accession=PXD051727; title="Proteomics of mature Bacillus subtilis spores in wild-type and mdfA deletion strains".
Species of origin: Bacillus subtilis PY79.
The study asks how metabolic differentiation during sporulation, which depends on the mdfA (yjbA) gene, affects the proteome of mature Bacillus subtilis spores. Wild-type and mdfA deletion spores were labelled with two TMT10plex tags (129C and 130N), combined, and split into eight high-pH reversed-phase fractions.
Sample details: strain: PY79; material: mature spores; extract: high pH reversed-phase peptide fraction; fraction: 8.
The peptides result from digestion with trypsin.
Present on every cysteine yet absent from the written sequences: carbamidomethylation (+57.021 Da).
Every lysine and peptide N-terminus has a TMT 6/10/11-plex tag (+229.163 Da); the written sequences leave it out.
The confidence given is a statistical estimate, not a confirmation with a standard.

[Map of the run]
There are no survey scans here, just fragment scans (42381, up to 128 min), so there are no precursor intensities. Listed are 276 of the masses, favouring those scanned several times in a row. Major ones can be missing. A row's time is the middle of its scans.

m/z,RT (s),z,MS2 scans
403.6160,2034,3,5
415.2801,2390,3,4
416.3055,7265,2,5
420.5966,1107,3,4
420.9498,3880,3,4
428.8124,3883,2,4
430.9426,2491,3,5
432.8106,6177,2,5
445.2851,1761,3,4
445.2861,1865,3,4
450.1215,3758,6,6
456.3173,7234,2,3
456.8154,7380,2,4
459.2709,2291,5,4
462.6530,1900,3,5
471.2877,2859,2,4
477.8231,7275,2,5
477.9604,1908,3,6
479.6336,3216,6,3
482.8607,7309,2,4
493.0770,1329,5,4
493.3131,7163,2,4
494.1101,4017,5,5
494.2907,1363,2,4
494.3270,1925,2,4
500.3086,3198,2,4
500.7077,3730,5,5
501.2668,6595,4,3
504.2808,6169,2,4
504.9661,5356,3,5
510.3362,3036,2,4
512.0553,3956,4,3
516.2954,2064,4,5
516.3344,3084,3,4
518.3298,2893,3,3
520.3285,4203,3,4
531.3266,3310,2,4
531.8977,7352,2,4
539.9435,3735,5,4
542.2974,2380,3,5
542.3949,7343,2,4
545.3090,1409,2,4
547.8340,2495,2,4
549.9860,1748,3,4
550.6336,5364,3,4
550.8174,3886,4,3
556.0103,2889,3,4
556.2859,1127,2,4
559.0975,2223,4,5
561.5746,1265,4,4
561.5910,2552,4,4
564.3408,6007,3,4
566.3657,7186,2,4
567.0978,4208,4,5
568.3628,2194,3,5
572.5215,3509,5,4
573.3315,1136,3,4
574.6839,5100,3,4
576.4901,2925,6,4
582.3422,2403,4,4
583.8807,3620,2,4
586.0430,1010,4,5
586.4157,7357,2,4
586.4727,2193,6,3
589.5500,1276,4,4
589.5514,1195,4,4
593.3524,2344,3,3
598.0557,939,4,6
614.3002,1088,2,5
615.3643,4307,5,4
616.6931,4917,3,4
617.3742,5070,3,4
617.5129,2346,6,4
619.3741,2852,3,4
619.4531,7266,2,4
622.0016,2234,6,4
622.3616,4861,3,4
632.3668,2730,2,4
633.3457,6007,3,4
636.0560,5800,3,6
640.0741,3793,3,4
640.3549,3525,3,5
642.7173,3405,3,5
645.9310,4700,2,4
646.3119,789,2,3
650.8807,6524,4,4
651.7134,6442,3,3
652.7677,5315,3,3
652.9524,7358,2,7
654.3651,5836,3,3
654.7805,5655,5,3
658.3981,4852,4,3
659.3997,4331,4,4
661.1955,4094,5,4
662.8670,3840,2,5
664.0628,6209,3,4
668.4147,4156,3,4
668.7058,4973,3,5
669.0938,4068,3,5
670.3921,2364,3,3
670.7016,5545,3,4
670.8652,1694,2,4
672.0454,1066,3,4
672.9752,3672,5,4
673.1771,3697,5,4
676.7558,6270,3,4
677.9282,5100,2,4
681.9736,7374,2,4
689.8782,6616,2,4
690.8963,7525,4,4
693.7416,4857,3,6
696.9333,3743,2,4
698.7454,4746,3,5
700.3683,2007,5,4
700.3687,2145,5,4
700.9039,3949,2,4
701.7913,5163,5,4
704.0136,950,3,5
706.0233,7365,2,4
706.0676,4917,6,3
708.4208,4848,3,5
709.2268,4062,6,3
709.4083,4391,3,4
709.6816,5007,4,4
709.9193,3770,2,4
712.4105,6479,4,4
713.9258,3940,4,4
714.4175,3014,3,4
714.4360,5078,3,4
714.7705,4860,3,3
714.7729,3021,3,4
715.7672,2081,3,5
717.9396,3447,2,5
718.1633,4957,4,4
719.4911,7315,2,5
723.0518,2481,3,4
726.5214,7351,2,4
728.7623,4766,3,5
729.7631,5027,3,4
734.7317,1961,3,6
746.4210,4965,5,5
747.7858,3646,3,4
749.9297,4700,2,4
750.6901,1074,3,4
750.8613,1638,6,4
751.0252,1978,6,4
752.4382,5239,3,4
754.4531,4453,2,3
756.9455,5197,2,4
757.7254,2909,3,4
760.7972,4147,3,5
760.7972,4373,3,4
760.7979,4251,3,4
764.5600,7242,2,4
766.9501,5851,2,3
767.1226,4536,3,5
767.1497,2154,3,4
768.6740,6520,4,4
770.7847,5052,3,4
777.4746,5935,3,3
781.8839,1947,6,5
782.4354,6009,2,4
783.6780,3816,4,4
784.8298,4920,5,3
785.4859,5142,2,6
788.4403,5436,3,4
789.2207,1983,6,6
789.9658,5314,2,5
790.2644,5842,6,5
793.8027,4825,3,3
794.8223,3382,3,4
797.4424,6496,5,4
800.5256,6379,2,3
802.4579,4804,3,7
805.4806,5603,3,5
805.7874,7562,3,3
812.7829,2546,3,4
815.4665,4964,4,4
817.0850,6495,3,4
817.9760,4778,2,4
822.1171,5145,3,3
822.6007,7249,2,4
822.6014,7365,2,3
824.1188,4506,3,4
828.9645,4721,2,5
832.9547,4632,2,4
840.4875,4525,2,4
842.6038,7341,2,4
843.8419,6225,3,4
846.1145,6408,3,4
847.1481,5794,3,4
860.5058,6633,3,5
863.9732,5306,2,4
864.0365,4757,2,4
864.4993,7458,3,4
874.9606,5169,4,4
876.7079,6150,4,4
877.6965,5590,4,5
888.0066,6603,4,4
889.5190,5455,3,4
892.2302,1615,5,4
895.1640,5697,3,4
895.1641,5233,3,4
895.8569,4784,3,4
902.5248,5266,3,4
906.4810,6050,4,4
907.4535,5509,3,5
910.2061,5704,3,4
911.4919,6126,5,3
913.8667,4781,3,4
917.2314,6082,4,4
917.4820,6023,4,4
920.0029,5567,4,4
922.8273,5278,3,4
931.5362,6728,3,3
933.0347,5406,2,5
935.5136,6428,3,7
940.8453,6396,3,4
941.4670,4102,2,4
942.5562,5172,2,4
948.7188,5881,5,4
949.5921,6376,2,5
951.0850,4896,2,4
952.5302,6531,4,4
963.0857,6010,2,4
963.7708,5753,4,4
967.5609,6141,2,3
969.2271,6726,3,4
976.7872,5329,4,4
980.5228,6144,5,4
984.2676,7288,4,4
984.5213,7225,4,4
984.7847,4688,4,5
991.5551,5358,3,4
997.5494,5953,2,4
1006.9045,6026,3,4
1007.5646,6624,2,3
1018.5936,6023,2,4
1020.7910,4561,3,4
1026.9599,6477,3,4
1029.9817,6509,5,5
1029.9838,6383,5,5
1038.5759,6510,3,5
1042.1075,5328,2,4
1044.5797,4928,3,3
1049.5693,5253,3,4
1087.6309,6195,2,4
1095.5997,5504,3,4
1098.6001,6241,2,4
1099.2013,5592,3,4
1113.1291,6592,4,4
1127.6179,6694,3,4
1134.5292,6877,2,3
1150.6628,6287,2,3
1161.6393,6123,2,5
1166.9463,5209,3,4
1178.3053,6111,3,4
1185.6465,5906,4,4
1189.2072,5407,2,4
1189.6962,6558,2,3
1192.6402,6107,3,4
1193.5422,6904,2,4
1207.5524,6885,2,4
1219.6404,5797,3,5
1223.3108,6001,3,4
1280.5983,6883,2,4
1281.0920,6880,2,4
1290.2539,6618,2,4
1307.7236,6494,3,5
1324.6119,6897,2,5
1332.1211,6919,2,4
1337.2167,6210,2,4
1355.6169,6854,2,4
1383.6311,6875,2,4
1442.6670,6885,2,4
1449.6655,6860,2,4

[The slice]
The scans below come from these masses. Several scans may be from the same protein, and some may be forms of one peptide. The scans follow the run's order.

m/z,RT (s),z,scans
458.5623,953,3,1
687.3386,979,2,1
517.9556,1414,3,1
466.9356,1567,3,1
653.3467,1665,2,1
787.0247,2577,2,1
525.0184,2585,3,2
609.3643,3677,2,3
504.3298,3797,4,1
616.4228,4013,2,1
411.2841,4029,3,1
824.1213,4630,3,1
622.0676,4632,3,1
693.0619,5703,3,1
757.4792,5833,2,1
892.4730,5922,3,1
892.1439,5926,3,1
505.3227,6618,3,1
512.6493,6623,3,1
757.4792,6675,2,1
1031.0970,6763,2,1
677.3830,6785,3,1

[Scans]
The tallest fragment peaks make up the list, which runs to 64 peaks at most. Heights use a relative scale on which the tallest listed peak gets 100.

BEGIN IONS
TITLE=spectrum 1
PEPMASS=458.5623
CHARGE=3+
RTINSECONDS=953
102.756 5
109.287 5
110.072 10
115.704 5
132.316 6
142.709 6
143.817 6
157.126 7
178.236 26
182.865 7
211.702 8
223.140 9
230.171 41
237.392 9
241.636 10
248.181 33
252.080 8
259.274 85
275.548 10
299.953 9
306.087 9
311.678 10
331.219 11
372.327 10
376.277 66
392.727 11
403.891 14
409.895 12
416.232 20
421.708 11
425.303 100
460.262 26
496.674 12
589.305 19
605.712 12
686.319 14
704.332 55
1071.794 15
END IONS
Identified fragments:
- 376.277: y1
- 331.219: b1
- 460.262: b2
- 589.305: b3
- 704.332: b4
- 686.319: b4-H2O
- 230.171: cleaved tag
Candidate sequences:
- TEEDM(ox)M(ox)K | 0.99

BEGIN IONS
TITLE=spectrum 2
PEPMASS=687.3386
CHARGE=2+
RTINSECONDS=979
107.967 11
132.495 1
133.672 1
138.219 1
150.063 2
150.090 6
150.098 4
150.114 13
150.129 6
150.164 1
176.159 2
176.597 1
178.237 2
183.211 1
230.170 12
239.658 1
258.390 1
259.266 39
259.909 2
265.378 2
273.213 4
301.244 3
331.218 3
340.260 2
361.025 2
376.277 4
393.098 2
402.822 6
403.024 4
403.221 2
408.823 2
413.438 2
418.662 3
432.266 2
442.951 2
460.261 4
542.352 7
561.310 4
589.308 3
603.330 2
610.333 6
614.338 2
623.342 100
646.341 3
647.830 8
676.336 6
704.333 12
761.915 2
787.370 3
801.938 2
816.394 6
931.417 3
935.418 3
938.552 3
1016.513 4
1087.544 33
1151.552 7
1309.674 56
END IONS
The same neutral mass as scan 1, at another charge and at about the same time. Shared peaks include that scan's b1, b2, b3, b4 and y1.
Identified fragments:
- 376.277: y1
- 331.218: b1
- 460.261: b2
- 589.308: b3
- 704.333: b4
- 787.370: b5-CH4SO
- 432.266: a2
- 561.310: a3
- 676.336: a4
- 230.170: cleaved tag
Candidate sequences:
- TEEDM(ox)M(ox)K | 0.90

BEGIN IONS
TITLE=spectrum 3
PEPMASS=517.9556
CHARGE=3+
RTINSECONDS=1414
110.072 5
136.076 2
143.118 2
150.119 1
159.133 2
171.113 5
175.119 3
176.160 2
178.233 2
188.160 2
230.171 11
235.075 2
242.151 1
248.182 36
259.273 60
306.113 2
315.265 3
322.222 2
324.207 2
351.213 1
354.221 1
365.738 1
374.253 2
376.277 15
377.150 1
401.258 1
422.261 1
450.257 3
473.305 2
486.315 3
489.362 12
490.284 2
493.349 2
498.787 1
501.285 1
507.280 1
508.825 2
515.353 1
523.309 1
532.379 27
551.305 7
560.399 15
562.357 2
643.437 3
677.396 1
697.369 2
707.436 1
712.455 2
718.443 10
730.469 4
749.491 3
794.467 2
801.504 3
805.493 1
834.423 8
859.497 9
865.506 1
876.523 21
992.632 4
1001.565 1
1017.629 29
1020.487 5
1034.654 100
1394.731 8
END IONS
Identified fragments:
- 175.119: y1
- 532.379: y2
- 324.207: y3²⁺
- 718.443: y4
- 1001.565: y7
- 501.285: y7²⁺
- 450.257: b2
- 551.305: b3
- 834.423: b6
- 1020.487: b8
- 515.353: y2-NH3
- 351.213: y4-NH3²⁺
- 422.261: a2
- 523.309: a3
- 136.076: Y immonium
- 230.171: cleaved tag
Candidate sequences:
- GYTPADAN(deam)KR | 0.99

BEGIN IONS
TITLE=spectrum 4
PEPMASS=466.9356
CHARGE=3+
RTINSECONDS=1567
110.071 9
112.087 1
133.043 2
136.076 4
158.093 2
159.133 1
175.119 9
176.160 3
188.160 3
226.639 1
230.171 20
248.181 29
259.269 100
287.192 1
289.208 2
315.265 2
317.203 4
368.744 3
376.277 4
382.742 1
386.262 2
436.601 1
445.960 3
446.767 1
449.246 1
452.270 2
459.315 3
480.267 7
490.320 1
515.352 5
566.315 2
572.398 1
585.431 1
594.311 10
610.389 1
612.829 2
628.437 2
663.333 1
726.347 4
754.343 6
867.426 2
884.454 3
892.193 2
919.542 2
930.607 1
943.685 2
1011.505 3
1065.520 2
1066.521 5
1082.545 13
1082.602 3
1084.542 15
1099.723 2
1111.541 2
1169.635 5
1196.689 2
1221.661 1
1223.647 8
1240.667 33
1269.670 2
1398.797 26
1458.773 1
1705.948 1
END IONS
Identified fragments:
- 175.119: y1
- 919.542: y5
- 1082.602: y6
- 317.203: b1
- 480.267: b2
- 594.311: b3
- 754.343: b4
- 867.426: b5
- 158.093: y1-NH3
- 515.352: y2-NH3
- 628.437: y3-NH3
- 289.208: a1
- 452.270: a2
- 566.315: a3
- 726.347: a4
- 1398.797: precursor
- 112.087: R-NH3 immonium
- 133.043: C(cam) immonium
- 136.076: Y immonium
- 230.171: cleaved tag
Candidate sequences:
- SYNCLKR | 0.99

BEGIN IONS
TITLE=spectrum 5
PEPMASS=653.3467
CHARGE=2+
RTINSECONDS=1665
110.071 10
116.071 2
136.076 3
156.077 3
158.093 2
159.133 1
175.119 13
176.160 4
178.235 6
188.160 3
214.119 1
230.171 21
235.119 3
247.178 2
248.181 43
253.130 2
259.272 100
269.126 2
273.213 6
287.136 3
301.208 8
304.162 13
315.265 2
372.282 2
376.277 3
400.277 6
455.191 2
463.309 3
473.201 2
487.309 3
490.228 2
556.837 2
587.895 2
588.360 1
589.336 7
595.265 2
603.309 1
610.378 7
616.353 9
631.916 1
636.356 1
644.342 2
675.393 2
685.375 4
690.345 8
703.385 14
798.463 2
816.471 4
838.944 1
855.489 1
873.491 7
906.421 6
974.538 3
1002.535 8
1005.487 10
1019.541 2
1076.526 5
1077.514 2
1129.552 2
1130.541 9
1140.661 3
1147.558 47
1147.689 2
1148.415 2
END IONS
Identified fragments:
- 175.119: y1
- 304.162: y2
- 490.228: y4
- 603.309: y5
- 690.345: y6
- 906.421: y8
- 1005.487: y9
- 301.208: b1
- 400.277: b2
- 487.309: b3
- 616.353: b4
- 703.385: b5
- 816.471: b6
- 873.491: b7
- 1002.535: b8
- 158.093: y1-NH3
- 287.136: y2-NH3
- 473.201: y4-NH3
- 685.375: b5-H2O
- 798.463: b6-H2O
- 273.213: a1
- 372.282: a2
- 588.360: a4
- 675.393: a5
- 974.538: a8
- 644.342: precursor-H2O²⁺
- 230.171: cleaved tag
Candidate sequences:
- AVSESLGEER | 0.99

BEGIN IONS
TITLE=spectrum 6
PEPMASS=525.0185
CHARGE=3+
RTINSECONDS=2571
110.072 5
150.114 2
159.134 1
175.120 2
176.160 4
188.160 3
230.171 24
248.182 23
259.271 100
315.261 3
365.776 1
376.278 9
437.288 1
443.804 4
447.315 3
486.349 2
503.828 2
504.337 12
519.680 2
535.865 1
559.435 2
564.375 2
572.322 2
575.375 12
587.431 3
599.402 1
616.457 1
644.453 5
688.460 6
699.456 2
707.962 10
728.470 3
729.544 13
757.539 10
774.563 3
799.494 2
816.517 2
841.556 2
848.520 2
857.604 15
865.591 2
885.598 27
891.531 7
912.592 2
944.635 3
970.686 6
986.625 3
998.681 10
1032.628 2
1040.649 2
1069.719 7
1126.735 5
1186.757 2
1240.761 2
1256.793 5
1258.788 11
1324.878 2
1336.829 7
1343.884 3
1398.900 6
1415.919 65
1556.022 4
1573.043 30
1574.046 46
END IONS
Identified fragments:
- 376.278: y1
- 447.315: y2
- 504.337: y3
- 575.375: y4
- 688.460: y5
- 816.517: y6
- 986.625: y8
- 587.431: b1
- 644.453: b2
- 757.539: b3
- 885.598: b4
- 998.681: b5
- 1069.719: b6
- 1126.735: b7
- 799.494: y6-NH3
- 559.435: a1
- 616.457: a2
- 729.544: a3
- 857.604: a4
- 970.686: a5
- 1573.043: precursor
- 230.171: cleaved tag
- 1574.046: precursor 13C
Candidate sequences:
- KGLQLAGAK | 0.99

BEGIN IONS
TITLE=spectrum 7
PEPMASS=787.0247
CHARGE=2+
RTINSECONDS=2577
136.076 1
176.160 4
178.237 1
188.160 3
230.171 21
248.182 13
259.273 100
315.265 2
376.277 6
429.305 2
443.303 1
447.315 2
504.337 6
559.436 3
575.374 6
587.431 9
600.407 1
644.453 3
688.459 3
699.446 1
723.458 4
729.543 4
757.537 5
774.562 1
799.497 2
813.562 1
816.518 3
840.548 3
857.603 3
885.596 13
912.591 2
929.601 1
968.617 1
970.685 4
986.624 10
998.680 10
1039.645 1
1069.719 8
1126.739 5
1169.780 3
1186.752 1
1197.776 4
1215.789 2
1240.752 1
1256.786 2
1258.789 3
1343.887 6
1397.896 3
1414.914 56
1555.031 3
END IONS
Same neutral mass as scan 6, in a different charge state and at about the same time. Shared peaks include scan 6's b7, y1, y2, y3, y4, y5, y6 and y8.
Identified fragments:
- 376.277: y1
- 447.315: y2
- 504.337: y3
- 575.374: y4
- 688.459: y5
- 816.518: y6
- 929.601: y7
- 986.624: y8
- 587.431: b1
- 644.453: b2
- 757.537: b3
- 885.596: b4
- 443.303: b4²⁺
- 998.680: b5
- 1069.719: b6
- 1126.739: b7
- 1197.776: b8
- 429.305: y2-H2O
- 799.497: y6-NH3
- 559.436: a1
- 729.543: a3
- 857.603: a4
- 970.685: a5
- 1169.780: a8
- 230.171: cleaved tag
Candidate sequences:
- KGLQLAGAK | 0.99

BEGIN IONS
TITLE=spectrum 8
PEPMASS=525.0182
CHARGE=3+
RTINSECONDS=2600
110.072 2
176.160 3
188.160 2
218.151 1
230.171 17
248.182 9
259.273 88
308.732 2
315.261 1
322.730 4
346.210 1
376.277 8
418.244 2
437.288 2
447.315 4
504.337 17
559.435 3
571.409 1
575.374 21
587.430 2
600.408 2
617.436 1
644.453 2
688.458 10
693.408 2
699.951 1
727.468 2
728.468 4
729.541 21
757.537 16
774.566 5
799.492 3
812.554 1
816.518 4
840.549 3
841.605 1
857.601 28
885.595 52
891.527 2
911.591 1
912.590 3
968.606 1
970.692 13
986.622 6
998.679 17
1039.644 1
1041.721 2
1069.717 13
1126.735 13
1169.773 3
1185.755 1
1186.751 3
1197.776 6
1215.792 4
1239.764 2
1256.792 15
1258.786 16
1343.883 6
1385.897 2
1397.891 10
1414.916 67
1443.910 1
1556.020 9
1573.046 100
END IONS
Same precursor as scan 6 and at about the same time. The peaks in common include that scan's b7, y1, y2, y3, y4, y5, y6 and y8.
Identified fragments:
- 376.277: y1
- 447.315: y2
- 504.337: y3
- 575.374: y4
- 688.458: y5
- 816.518: y6
- 986.622: y8
- 587.430: b1
- 644.453: b2
- 322.730: b2²⁺
- 757.537: b3
- 885.595: b4
- 998.679: b5
- 1069.717: b6
- 1126.735: b7
- 1197.776: b8
- 799.492: y6-NH3
- 559.435: a1
- 729.541: a3
- 857.601: a4
- 1041.721: a6
- 1573.046: precursor
- 230.171: cleaved tag
Candidate sequences:
- KGLQLAGAK | 0.99

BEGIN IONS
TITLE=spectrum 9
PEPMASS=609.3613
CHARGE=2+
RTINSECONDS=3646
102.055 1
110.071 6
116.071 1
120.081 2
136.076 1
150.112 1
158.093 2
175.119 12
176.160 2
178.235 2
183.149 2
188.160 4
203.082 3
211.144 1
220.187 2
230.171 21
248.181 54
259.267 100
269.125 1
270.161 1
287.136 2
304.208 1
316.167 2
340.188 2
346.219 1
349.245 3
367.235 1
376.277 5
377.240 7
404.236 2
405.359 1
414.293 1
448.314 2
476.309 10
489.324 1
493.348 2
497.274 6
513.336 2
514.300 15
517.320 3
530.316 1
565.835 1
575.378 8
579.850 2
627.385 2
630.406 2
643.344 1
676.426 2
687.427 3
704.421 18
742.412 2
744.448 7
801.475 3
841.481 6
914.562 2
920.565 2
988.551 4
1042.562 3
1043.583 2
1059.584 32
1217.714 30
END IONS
Identified fragments:
- 175.119: y1
- 514.300: y4
- 643.344: y5
- 742.412: y6
- 841.481: y7
- 377.240: b1
- 476.309: b2
- 575.378: b3
- 704.421: b4
- 801.475: b5
- 914.562: b6
- 158.093: y1-NH3
- 287.136: y2-NH3
- 497.274: y4-NH3
- 349.245: a1
- 448.314: a2
- 676.426: a4
- 1217.714: precursor
- 340.188: internal-EPL
- 102.055: E immonium
- 120.081: F immonium
- 230.171: cleaved tag
Candidate sequences:
- FVVEPLER | 0.90

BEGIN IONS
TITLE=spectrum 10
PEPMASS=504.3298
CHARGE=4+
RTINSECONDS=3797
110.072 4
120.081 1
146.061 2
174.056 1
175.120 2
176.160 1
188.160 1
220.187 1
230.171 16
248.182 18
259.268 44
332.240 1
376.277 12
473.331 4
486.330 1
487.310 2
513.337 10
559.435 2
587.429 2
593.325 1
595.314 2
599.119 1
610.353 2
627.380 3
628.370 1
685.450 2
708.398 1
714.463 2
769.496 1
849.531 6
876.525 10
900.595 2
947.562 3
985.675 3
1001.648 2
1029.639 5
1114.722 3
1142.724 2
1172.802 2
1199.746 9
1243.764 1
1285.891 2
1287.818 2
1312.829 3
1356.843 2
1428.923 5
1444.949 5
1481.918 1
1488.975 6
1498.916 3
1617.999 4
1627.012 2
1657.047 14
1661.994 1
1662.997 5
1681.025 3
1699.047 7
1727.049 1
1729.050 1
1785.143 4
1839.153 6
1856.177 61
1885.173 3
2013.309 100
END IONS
Identified fragments:
- 376.277: y1
- 985.675: y7
- 1114.722: y8
- 1243.764: y9
- 1356.843: y10
- 900.595: b4
- 1029.639: b5
- 1142.724: b6
- 1199.746: b7
- 1312.829: b8
- 1001.648: a5
- 230.171: cleaved tag
Candidate sequences:
- AKLEELGLGLRK | 0.90

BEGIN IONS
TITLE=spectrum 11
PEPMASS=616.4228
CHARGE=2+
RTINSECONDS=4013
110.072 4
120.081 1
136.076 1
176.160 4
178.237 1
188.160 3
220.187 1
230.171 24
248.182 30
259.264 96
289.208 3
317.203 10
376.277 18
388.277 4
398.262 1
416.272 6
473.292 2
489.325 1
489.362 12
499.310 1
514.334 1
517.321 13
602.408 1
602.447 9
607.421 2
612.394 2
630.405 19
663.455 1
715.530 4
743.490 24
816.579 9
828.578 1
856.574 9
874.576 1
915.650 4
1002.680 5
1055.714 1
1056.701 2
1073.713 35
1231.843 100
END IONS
Identified fragments:
- 376.277: y1
- 489.362: y2
- 602.447: y3
- 715.530: y4
- 816.579: y5
- 915.650: y6
- 317.203: b1
- 416.272: b2
- 517.321: b3
- 630.405: b4
- 743.490: b5
- 856.574: b6
- 398.262: b2-H2O
- 499.310: b3-H2O
- 612.394: b4-H2O
- 289.208: a1
- 388.277: a2
- 489.325: a3
- 602.408: a4
- 828.578: a6
- 607.421: precursor-H2O²⁺
- 1231.843: precursor
- 230.171: cleaved tag
Candidate sequences:
- SVTLLIK | 0.99

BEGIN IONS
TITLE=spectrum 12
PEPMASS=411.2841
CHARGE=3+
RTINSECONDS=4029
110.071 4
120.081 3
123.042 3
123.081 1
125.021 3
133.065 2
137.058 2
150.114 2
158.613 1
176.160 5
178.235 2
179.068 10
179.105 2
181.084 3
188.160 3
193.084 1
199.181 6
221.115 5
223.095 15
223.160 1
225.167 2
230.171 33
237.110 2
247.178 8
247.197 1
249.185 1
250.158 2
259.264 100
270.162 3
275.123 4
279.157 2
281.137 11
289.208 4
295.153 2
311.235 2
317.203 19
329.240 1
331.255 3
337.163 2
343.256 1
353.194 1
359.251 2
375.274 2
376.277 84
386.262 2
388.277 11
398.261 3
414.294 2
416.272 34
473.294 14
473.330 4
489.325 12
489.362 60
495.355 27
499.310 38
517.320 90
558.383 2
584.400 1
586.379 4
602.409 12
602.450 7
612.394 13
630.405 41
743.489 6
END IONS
The same neutral mass as scan 11, in a different charge state and at about the same time. The peaks in common include that scan's b1, b2, b3, b4, b5, y1, y2 and y3.
Identified fragments:
- 376.277: y1
- 489.362: y2
- 602.450: y3
- 317.203: b1
- 416.272: b2
- 517.320: b3
- 630.405: b4
- 743.489: b5
- 359.251: y1-NH3
- 398.261: b2-H2O
- 499.310: b3-H2O
- 612.394: b4-H2O
- 289.208: a1
- 388.277: a2
- 489.325: a3
- 602.409: a4
- 230.171: cleaved tag
Candidate sequences:
- SVTLLIK | 0.99

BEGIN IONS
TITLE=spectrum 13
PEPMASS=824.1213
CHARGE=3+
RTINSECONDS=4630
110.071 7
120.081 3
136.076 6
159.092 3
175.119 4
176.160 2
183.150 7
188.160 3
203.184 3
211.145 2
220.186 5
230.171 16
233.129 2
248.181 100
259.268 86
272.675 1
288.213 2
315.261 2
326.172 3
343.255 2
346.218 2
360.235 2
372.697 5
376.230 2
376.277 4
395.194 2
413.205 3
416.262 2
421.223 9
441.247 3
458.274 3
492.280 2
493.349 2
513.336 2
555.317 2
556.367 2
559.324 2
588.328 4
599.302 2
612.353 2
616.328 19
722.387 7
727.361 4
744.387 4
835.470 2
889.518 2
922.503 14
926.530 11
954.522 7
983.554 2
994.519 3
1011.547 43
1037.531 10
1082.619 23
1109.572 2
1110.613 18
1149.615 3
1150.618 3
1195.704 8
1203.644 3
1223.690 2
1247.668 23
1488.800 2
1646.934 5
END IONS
Identified fragments:
- 175.119: y1
- 458.274: y4
- 559.324: y5
- 722.387: y6
- 835.470: y7
- 922.503: y8
- 1037.531: y9
- 1150.618: y10
- 1247.668: y11
- 616.328: b3
- 744.387: b4
- 372.697: b4²⁺
- 421.223: b5²⁺
- 954.522: b6
- 1011.547: b7
- 1110.613: b8
- 1223.690: b9
- 612.353: b9²⁺
- 441.247: y4-NH3
- 599.302: b3-NH3
- 727.361: b4-NH3
- 994.519: b7-NH3
- 588.328: a3
- 926.530: a6
- 983.554: a7
- 1082.619: a8
- 1195.704: a9
- 326.172: internal-PID
- 413.205: internal-PIDS
- 136.076: Y immonium
- 230.171: cleaved tag
Candidate sequences:
- RDDQPIGVIPIDSIYTPVSR | 0.99

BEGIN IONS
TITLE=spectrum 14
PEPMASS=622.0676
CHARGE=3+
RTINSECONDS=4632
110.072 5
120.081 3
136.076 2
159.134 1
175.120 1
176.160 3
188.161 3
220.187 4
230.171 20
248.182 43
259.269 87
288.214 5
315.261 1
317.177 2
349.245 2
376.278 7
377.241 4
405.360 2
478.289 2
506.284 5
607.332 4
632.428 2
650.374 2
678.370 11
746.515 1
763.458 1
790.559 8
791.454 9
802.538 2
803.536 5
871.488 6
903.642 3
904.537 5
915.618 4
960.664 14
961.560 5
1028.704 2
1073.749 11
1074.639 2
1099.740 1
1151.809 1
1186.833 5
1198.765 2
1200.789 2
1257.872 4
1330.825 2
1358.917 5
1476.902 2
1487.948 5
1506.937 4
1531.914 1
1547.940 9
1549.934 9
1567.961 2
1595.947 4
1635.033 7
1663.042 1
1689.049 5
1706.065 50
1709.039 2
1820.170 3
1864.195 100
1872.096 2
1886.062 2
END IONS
Identified fragments:
- 376.278: y1
- 790.559: y3
- 903.642: y4
- 960.664: y5
- 1073.749: y6
- 1186.833: y7
- 1257.872: y8
- 1358.917: y9
- 377.241: b1
- 506.284: b2
- 607.332: b3
- 678.370: b4
- 791.454: b5
- 904.537: b6
- 961.560: b7
- 1074.639: b8
- 349.245: a1
- 478.289: a2
- 650.374: a4
- 763.458: a5
- 1864.195: precursor
- 120.081: F immonium
- 230.171: cleaved tag
Candidate sequences:
- FETAILGLGKK | 0.99

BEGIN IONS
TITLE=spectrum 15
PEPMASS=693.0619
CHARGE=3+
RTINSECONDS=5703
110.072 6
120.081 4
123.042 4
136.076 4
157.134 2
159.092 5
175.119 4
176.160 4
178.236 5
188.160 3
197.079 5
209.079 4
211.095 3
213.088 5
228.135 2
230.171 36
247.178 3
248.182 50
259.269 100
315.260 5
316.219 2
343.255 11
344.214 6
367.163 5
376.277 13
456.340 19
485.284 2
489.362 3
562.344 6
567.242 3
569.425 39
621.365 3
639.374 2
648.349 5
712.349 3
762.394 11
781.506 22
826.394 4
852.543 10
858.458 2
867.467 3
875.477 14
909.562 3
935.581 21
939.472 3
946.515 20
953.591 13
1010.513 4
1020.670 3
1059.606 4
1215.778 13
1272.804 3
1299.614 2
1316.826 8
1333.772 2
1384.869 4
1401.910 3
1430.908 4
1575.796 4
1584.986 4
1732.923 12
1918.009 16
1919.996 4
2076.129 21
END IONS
Identified fragments:
- 175.119: y1
- 712.349: y5
- 826.394: y6
- 939.472: y7
- 1010.513: y8
- 648.349: y11²⁺
- 867.467: y15²⁺
- 343.255: b1
- 456.340: b2
- 569.425: b3
- 781.506: b5
- 852.543: b6
- 953.591: b7
- 485.284: y4-CH4SO
- 762.394: y6-CH4SO
- 875.477: y7-CH4SO
- 946.515: y8-CH4SO
- 1059.606: y9-CH4SO
- 858.458: y15-H2O²⁺
- 935.581: b7-H2O
- 315.260: a1
- 136.076: Y immonium
- 230.171: cleaved tag
Candidate sequences:
- IILPDATIALNYM(ox)LNR isolated at M+1 | 0.99

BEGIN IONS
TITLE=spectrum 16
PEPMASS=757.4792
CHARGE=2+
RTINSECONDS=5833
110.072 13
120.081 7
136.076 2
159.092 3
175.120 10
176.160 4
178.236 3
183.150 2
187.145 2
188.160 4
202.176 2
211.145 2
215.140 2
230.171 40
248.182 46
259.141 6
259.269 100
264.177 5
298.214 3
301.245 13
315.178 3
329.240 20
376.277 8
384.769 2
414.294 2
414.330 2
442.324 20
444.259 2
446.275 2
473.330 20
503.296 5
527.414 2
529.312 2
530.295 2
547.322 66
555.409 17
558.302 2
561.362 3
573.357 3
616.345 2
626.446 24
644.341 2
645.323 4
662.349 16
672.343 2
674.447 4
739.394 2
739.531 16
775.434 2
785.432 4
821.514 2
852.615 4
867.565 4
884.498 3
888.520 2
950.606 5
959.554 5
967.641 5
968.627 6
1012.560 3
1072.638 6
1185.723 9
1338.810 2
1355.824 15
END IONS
Identified fragments:
- 175.120: y1
- 446.275: y4
- 547.322: y5
- 662.349: y6
- 775.434: y7
- 888.520: y8
- 959.554: y9
- 1072.638: y10
- 1185.723: y11
- 329.240: b1
- 442.324: b2
- 555.409: b3
- 626.446: b4
- 739.531: b5
- 852.615: b6
- 967.641: b7
- 259.141: y2-NH3
- 529.312: y5-H2O
- 530.295: y5-NH3
- 644.341: y6-H2O
- 645.323: y6-NH3
- 301.245: a1
- 414.330: a2
- 527.414: a3
- 187.145: internal-LT-CO
- 215.140: internal-LT
- 298.214: internal-LLA
- 230.171: cleaved tag
Candidate sequences:
- VLLALIDTGLTR | 0.99

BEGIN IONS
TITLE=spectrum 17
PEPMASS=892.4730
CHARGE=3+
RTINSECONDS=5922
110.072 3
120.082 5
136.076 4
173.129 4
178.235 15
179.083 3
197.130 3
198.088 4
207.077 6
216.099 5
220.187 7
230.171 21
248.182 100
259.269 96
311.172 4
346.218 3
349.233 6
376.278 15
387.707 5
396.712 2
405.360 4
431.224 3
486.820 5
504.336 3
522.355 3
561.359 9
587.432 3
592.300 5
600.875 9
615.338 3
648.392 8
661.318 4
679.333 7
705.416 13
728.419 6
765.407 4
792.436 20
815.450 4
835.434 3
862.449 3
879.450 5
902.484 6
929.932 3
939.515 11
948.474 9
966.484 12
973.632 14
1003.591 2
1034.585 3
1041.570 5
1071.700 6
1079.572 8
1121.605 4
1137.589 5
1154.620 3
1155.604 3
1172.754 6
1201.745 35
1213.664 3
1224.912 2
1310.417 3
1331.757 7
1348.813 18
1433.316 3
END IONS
Identified fragments:
- 376.278: y1
- 504.336: y2
- 561.359: y3
- 648.392: y4
- 705.416: y5
- 939.515: y7
- 592.300: b3
- 679.333: b4
- 879.450: b6
- 966.484: b7
- 1079.572: b8
- 1137.589: y9-NH3
- 615.338: b4-CH4SO
- 661.318: b4-H2O
- 728.419: b5-CH4SO
- 815.450: b6-CH4SO
- 902.484: b7-CH4SO
- 948.474: b7-H2O
- 120.082: F immonium
- 230.171: cleaved tag
Candidate sequences:
- M(ox)SQSISSLQSLLNTFSGSGQK isolated at M+1 | 0.60
- M(ox)SQSISSLQSLLN(deam)TFSGSGQK | 0.30
- M(ox)SQSISSLQ(deam)SLLNTFSGSGQK | 0.05
A deamidated peptide is hard to tell from a heavier isotope of the unmodified one.

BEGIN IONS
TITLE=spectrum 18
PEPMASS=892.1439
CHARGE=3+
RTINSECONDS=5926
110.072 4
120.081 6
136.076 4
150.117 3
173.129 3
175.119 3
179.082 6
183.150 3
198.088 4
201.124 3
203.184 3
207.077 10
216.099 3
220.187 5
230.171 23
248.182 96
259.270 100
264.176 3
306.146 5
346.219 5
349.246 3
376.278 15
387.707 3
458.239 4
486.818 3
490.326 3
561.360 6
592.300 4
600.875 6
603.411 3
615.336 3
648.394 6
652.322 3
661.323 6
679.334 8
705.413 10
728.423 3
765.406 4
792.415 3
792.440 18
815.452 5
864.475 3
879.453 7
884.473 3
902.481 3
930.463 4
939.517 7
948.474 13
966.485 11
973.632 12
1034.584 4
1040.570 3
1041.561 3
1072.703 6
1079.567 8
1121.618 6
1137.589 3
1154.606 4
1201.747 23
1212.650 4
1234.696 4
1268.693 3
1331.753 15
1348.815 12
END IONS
Identified fragments:
- 376.278: y1
- 561.360: y3
- 648.394: y4
- 705.413: y5
- 792.440: y6
- 939.517: y7
- 1040.570: y8
- 1154.606: y9
- 592.300: b3
- 679.334: b4
- 792.415: b5
- 879.453: b6
- 966.485: b7
- 1079.567: b8
- 1137.589: y9-NH3
- 615.336: b4-CH4SO
- 661.323: b4-H2O
- 728.423: b5-CH4SO
- 815.452: b6-CH4SO
- 902.481: b7-CH4SO
- 948.474: b7-H2O
- 120.081: F immonium
- 230.171: cleaved tag
Candidate sequences:
- M(ox)SQSISSLQSLLNTFSGSGQK | 0.99

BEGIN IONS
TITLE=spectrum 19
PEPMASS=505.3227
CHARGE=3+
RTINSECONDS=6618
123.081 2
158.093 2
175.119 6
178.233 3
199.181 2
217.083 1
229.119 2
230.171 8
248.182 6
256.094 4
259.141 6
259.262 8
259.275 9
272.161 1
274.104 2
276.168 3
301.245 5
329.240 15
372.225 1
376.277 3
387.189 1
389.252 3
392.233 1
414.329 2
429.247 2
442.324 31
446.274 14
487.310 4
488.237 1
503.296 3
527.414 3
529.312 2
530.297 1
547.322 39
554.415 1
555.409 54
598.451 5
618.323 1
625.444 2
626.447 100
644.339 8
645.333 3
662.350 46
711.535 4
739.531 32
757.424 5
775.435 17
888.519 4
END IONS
The same neutral mass as scan 16, at another charge, but 13 min later. Shared peaks include scan 16's b4, b5, y1, y4, y5, y6, y7 and y8.
Identified fragments:
- 175.119: y1
- 276.168: y2
- 389.252: y3
- 446.274: y4
- 547.322: y5
- 662.350: y6
- 775.435: y7
- 888.519: y8
- 329.240: b1
- 442.324: b2
- 555.409: b3
- 626.447: b4
- 739.531: b5
- 158.093: y1-NH3
- 259.141: y2-NH3
- 372.225: y3-NH3
- 429.247: y4-NH3
- 529.312: y5-H2O
- 530.297: y5-NH3
- 644.339: y6-H2O
- 757.424: y7-H2O
- 301.245: a1
- 414.329: a2
- 527.414: a3
- 598.451: a4
- 711.535: a5
- 217.083: internal-DT
- 229.119: internal-ID
- 256.094: internal-DTG-H2O
- 272.161: internal-TGL
- 274.104: internal-DTG
- 387.189: internal-IDTG
- 230.171: cleaved tag
Candidate sequences:
- VLLALIDTGLTR | 0.99

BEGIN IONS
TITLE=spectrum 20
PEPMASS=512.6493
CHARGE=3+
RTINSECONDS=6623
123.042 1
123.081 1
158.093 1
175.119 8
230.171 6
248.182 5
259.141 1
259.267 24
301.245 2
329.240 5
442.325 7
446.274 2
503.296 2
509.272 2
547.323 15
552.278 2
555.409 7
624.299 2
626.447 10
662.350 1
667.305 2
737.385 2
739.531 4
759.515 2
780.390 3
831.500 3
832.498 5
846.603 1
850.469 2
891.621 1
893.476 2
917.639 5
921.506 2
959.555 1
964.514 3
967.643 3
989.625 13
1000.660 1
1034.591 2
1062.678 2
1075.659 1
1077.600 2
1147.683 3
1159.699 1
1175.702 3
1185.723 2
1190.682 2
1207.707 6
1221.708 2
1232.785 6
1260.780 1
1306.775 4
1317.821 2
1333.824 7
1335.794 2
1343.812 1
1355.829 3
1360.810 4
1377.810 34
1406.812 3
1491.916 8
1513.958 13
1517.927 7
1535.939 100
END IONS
Compared with scan 19, the neutral mass is about 21.98 Da heavier. Recurring here: scan 19's b1, b2, b3, b4, b5, y1, y4 and y5.
Identified fragments:
- 175.119: y1
- 446.274: y4
- 547.323: y5
- 1207.707: y11
- 329.240: b1
- 442.325: b2
- 555.409: b3
- 626.447: b4
- 739.531: b5
- 989.625: b7
- 1260.780: b10
- 158.093: y1-NH3
- 259.141: y2-NH3
- 667.305: y6-NH3
- 780.390: y7-NH3
- 893.476: y8-NH3
- 964.514: y9-NH3
- 1077.600: y10-NH3
- 1190.682: y11-NH3
- 1343.812: b11-H2O
- 301.245: a1
- 1232.785: a10
- 1535.939: precursor
- 230.171: cleaved tag
Candidate sequences:
- VLLALIDTGLTR plus a sodium ion in place of a proton (+21.982 Da), site not determined | 0.90

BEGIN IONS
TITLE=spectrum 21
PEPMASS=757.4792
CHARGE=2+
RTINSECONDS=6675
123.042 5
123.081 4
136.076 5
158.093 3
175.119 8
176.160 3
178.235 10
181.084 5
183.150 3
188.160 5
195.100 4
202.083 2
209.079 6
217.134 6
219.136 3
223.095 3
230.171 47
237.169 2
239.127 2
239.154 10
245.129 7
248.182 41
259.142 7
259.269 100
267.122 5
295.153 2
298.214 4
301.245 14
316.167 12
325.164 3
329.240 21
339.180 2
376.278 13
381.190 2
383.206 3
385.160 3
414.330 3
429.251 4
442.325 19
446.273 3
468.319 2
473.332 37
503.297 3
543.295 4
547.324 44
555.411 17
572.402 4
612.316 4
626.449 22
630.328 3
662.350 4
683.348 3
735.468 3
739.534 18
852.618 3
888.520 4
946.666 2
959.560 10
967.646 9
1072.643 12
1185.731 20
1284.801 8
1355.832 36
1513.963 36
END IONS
Same precursor as scan 16, but 14 min later. Recurring here: scan 16's y1, y4, y5, y6, y8, y9, y10 and y11.
Identified fragments:
- 175.119: y1
- 446.273: y4
- 547.324: y5
- 662.350: y6
- 888.520: y8
- 959.560: y9
- 1072.643: y10
- 1185.731: y11
- 329.240: b1
- 442.325: b2
- 555.411: b3
- 626.449: b4
- 739.534: b5
- 852.618: b6
- 967.646: b7
- 158.093: y1-NH3
- 259.142: y2-NH3
- 429.251: y4-NH3
- 301.245: a1
- 414.330: a2
- 1513.963: precursor
- 298.214: internal-LLA
- 230.171: cleaved tag
Candidate sequences:
- VLLALIDTGLTR | 0.99

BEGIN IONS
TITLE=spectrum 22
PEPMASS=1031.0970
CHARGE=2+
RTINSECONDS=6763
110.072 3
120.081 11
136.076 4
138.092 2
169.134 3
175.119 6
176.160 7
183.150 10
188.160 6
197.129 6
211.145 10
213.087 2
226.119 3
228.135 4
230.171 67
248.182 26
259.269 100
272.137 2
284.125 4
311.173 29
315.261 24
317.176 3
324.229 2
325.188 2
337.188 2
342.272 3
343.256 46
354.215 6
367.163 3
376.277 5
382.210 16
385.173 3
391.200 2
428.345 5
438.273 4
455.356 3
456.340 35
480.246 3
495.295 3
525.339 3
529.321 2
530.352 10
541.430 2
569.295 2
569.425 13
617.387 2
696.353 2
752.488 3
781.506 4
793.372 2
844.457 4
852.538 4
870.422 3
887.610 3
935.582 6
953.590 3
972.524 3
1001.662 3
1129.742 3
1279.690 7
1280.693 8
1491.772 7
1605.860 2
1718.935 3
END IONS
Identified fragments:
- 175.119: y1
- 696.353: y5
- 1279.690: y11
- 1491.772: y13
- 343.256: b1
- 456.340: b2
- 569.425: b3
- 781.506: b5
- 852.538: b6
- 953.590: b7
- 272.137: y2-NH3
- 793.372: y6-NH3
- 935.582: b7-H2O
- 315.261: a1
- 428.345: a2
- 541.430: a3
- 284.125: internal-PDA
- 324.229: internal-ILP
- 385.173: internal-PDAT
- 391.200: internal-LNY
- 569.295: internal-PDATIA
- 136.076: Y immonium
- 230.171: cleaved tag
- 1280.693: y11 13C
Candidate sequences:
- IILPDATIALNYMLNR isolated at M+1 | 0.99

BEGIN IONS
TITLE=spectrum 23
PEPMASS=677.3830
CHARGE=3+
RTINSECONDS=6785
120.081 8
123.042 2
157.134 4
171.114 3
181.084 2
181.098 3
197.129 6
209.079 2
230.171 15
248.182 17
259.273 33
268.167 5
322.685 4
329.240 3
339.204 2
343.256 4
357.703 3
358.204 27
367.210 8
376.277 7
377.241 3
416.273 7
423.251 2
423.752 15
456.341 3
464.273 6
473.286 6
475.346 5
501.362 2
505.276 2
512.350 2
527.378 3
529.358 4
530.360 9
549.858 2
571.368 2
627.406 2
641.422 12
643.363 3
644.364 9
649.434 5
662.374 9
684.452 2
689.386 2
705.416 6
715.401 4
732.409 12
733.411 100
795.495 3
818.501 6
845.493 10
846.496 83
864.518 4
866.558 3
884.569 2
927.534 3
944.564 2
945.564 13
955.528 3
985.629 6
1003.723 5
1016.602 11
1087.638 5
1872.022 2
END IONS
Identified fragments: no ion series assigned
Candidate sequences: unknown

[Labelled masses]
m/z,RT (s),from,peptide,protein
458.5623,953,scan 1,TEEDM(ox)M(ox)K,rpoA
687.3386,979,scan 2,TEEDM(ox)M(ox)K,rpoA
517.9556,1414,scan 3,GYTPADAN(deam)KR,rpoA
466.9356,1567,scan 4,SYNCLKR,rpoA
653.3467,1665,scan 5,AVSESLGEER,purB
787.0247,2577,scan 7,KGLQLAGAK,ndk
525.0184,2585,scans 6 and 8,KGLQLAGAK,ndk
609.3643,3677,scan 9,FVVEPLER,rpoA
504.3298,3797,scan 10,AKLEELGLGLRK,rpoA
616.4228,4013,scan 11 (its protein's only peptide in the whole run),SVTLLIK,prfB (rests on one peptide)
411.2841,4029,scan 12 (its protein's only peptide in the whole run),SVTLLIK,prfB (rests on one peptide)
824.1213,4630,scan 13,RDDQPIGVIPIDSIYTPVSR,rpoA
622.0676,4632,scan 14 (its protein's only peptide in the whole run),FETAILGLGKK,hslO (rests on one peptide)
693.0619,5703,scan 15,IILPDATIALNYM(ox)LNR isolated at M+1,purB
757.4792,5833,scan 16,VLLALIDTGLTR,purB
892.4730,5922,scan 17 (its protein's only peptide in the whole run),M(ox)SQSISSLQSLLNTFSGSGQK isolated at M+1 (uncertain),ylbD (rests on one peptide)
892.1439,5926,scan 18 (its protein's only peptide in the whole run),M(ox)SQSISSLQSLLNTFSGSGQK,ylbD (rests on one peptide)
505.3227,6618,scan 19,VLLALIDTGLTR,purB
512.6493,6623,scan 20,"VLLALIDTGLTR and a sodium ion in place of a proton (+21.982 Da), position not fixed by the fragments",purB
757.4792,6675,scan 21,VLLALIDTGLTR,purB
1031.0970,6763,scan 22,IILPDATIALNYMLNR isolated at M+1,purB
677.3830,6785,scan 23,unknown,-

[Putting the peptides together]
- Scans 1, 2, 3, 4, 9, 10 and 13: 6 peptides of DNA-directed RNA polymerase subunit alpha (rpoA, P20429). These scans cover residues 23-30, 147-175, 262-268, 281-287 and 301-312 of its 314 residues.
- Scans 5, 15, 16, 19, 20, 21 and 22: 3 peptides of Adenylosuccinate lyase (purB, P12047). These scans cover residues 76-85, 311-326 and 357-368 of its 431 residues.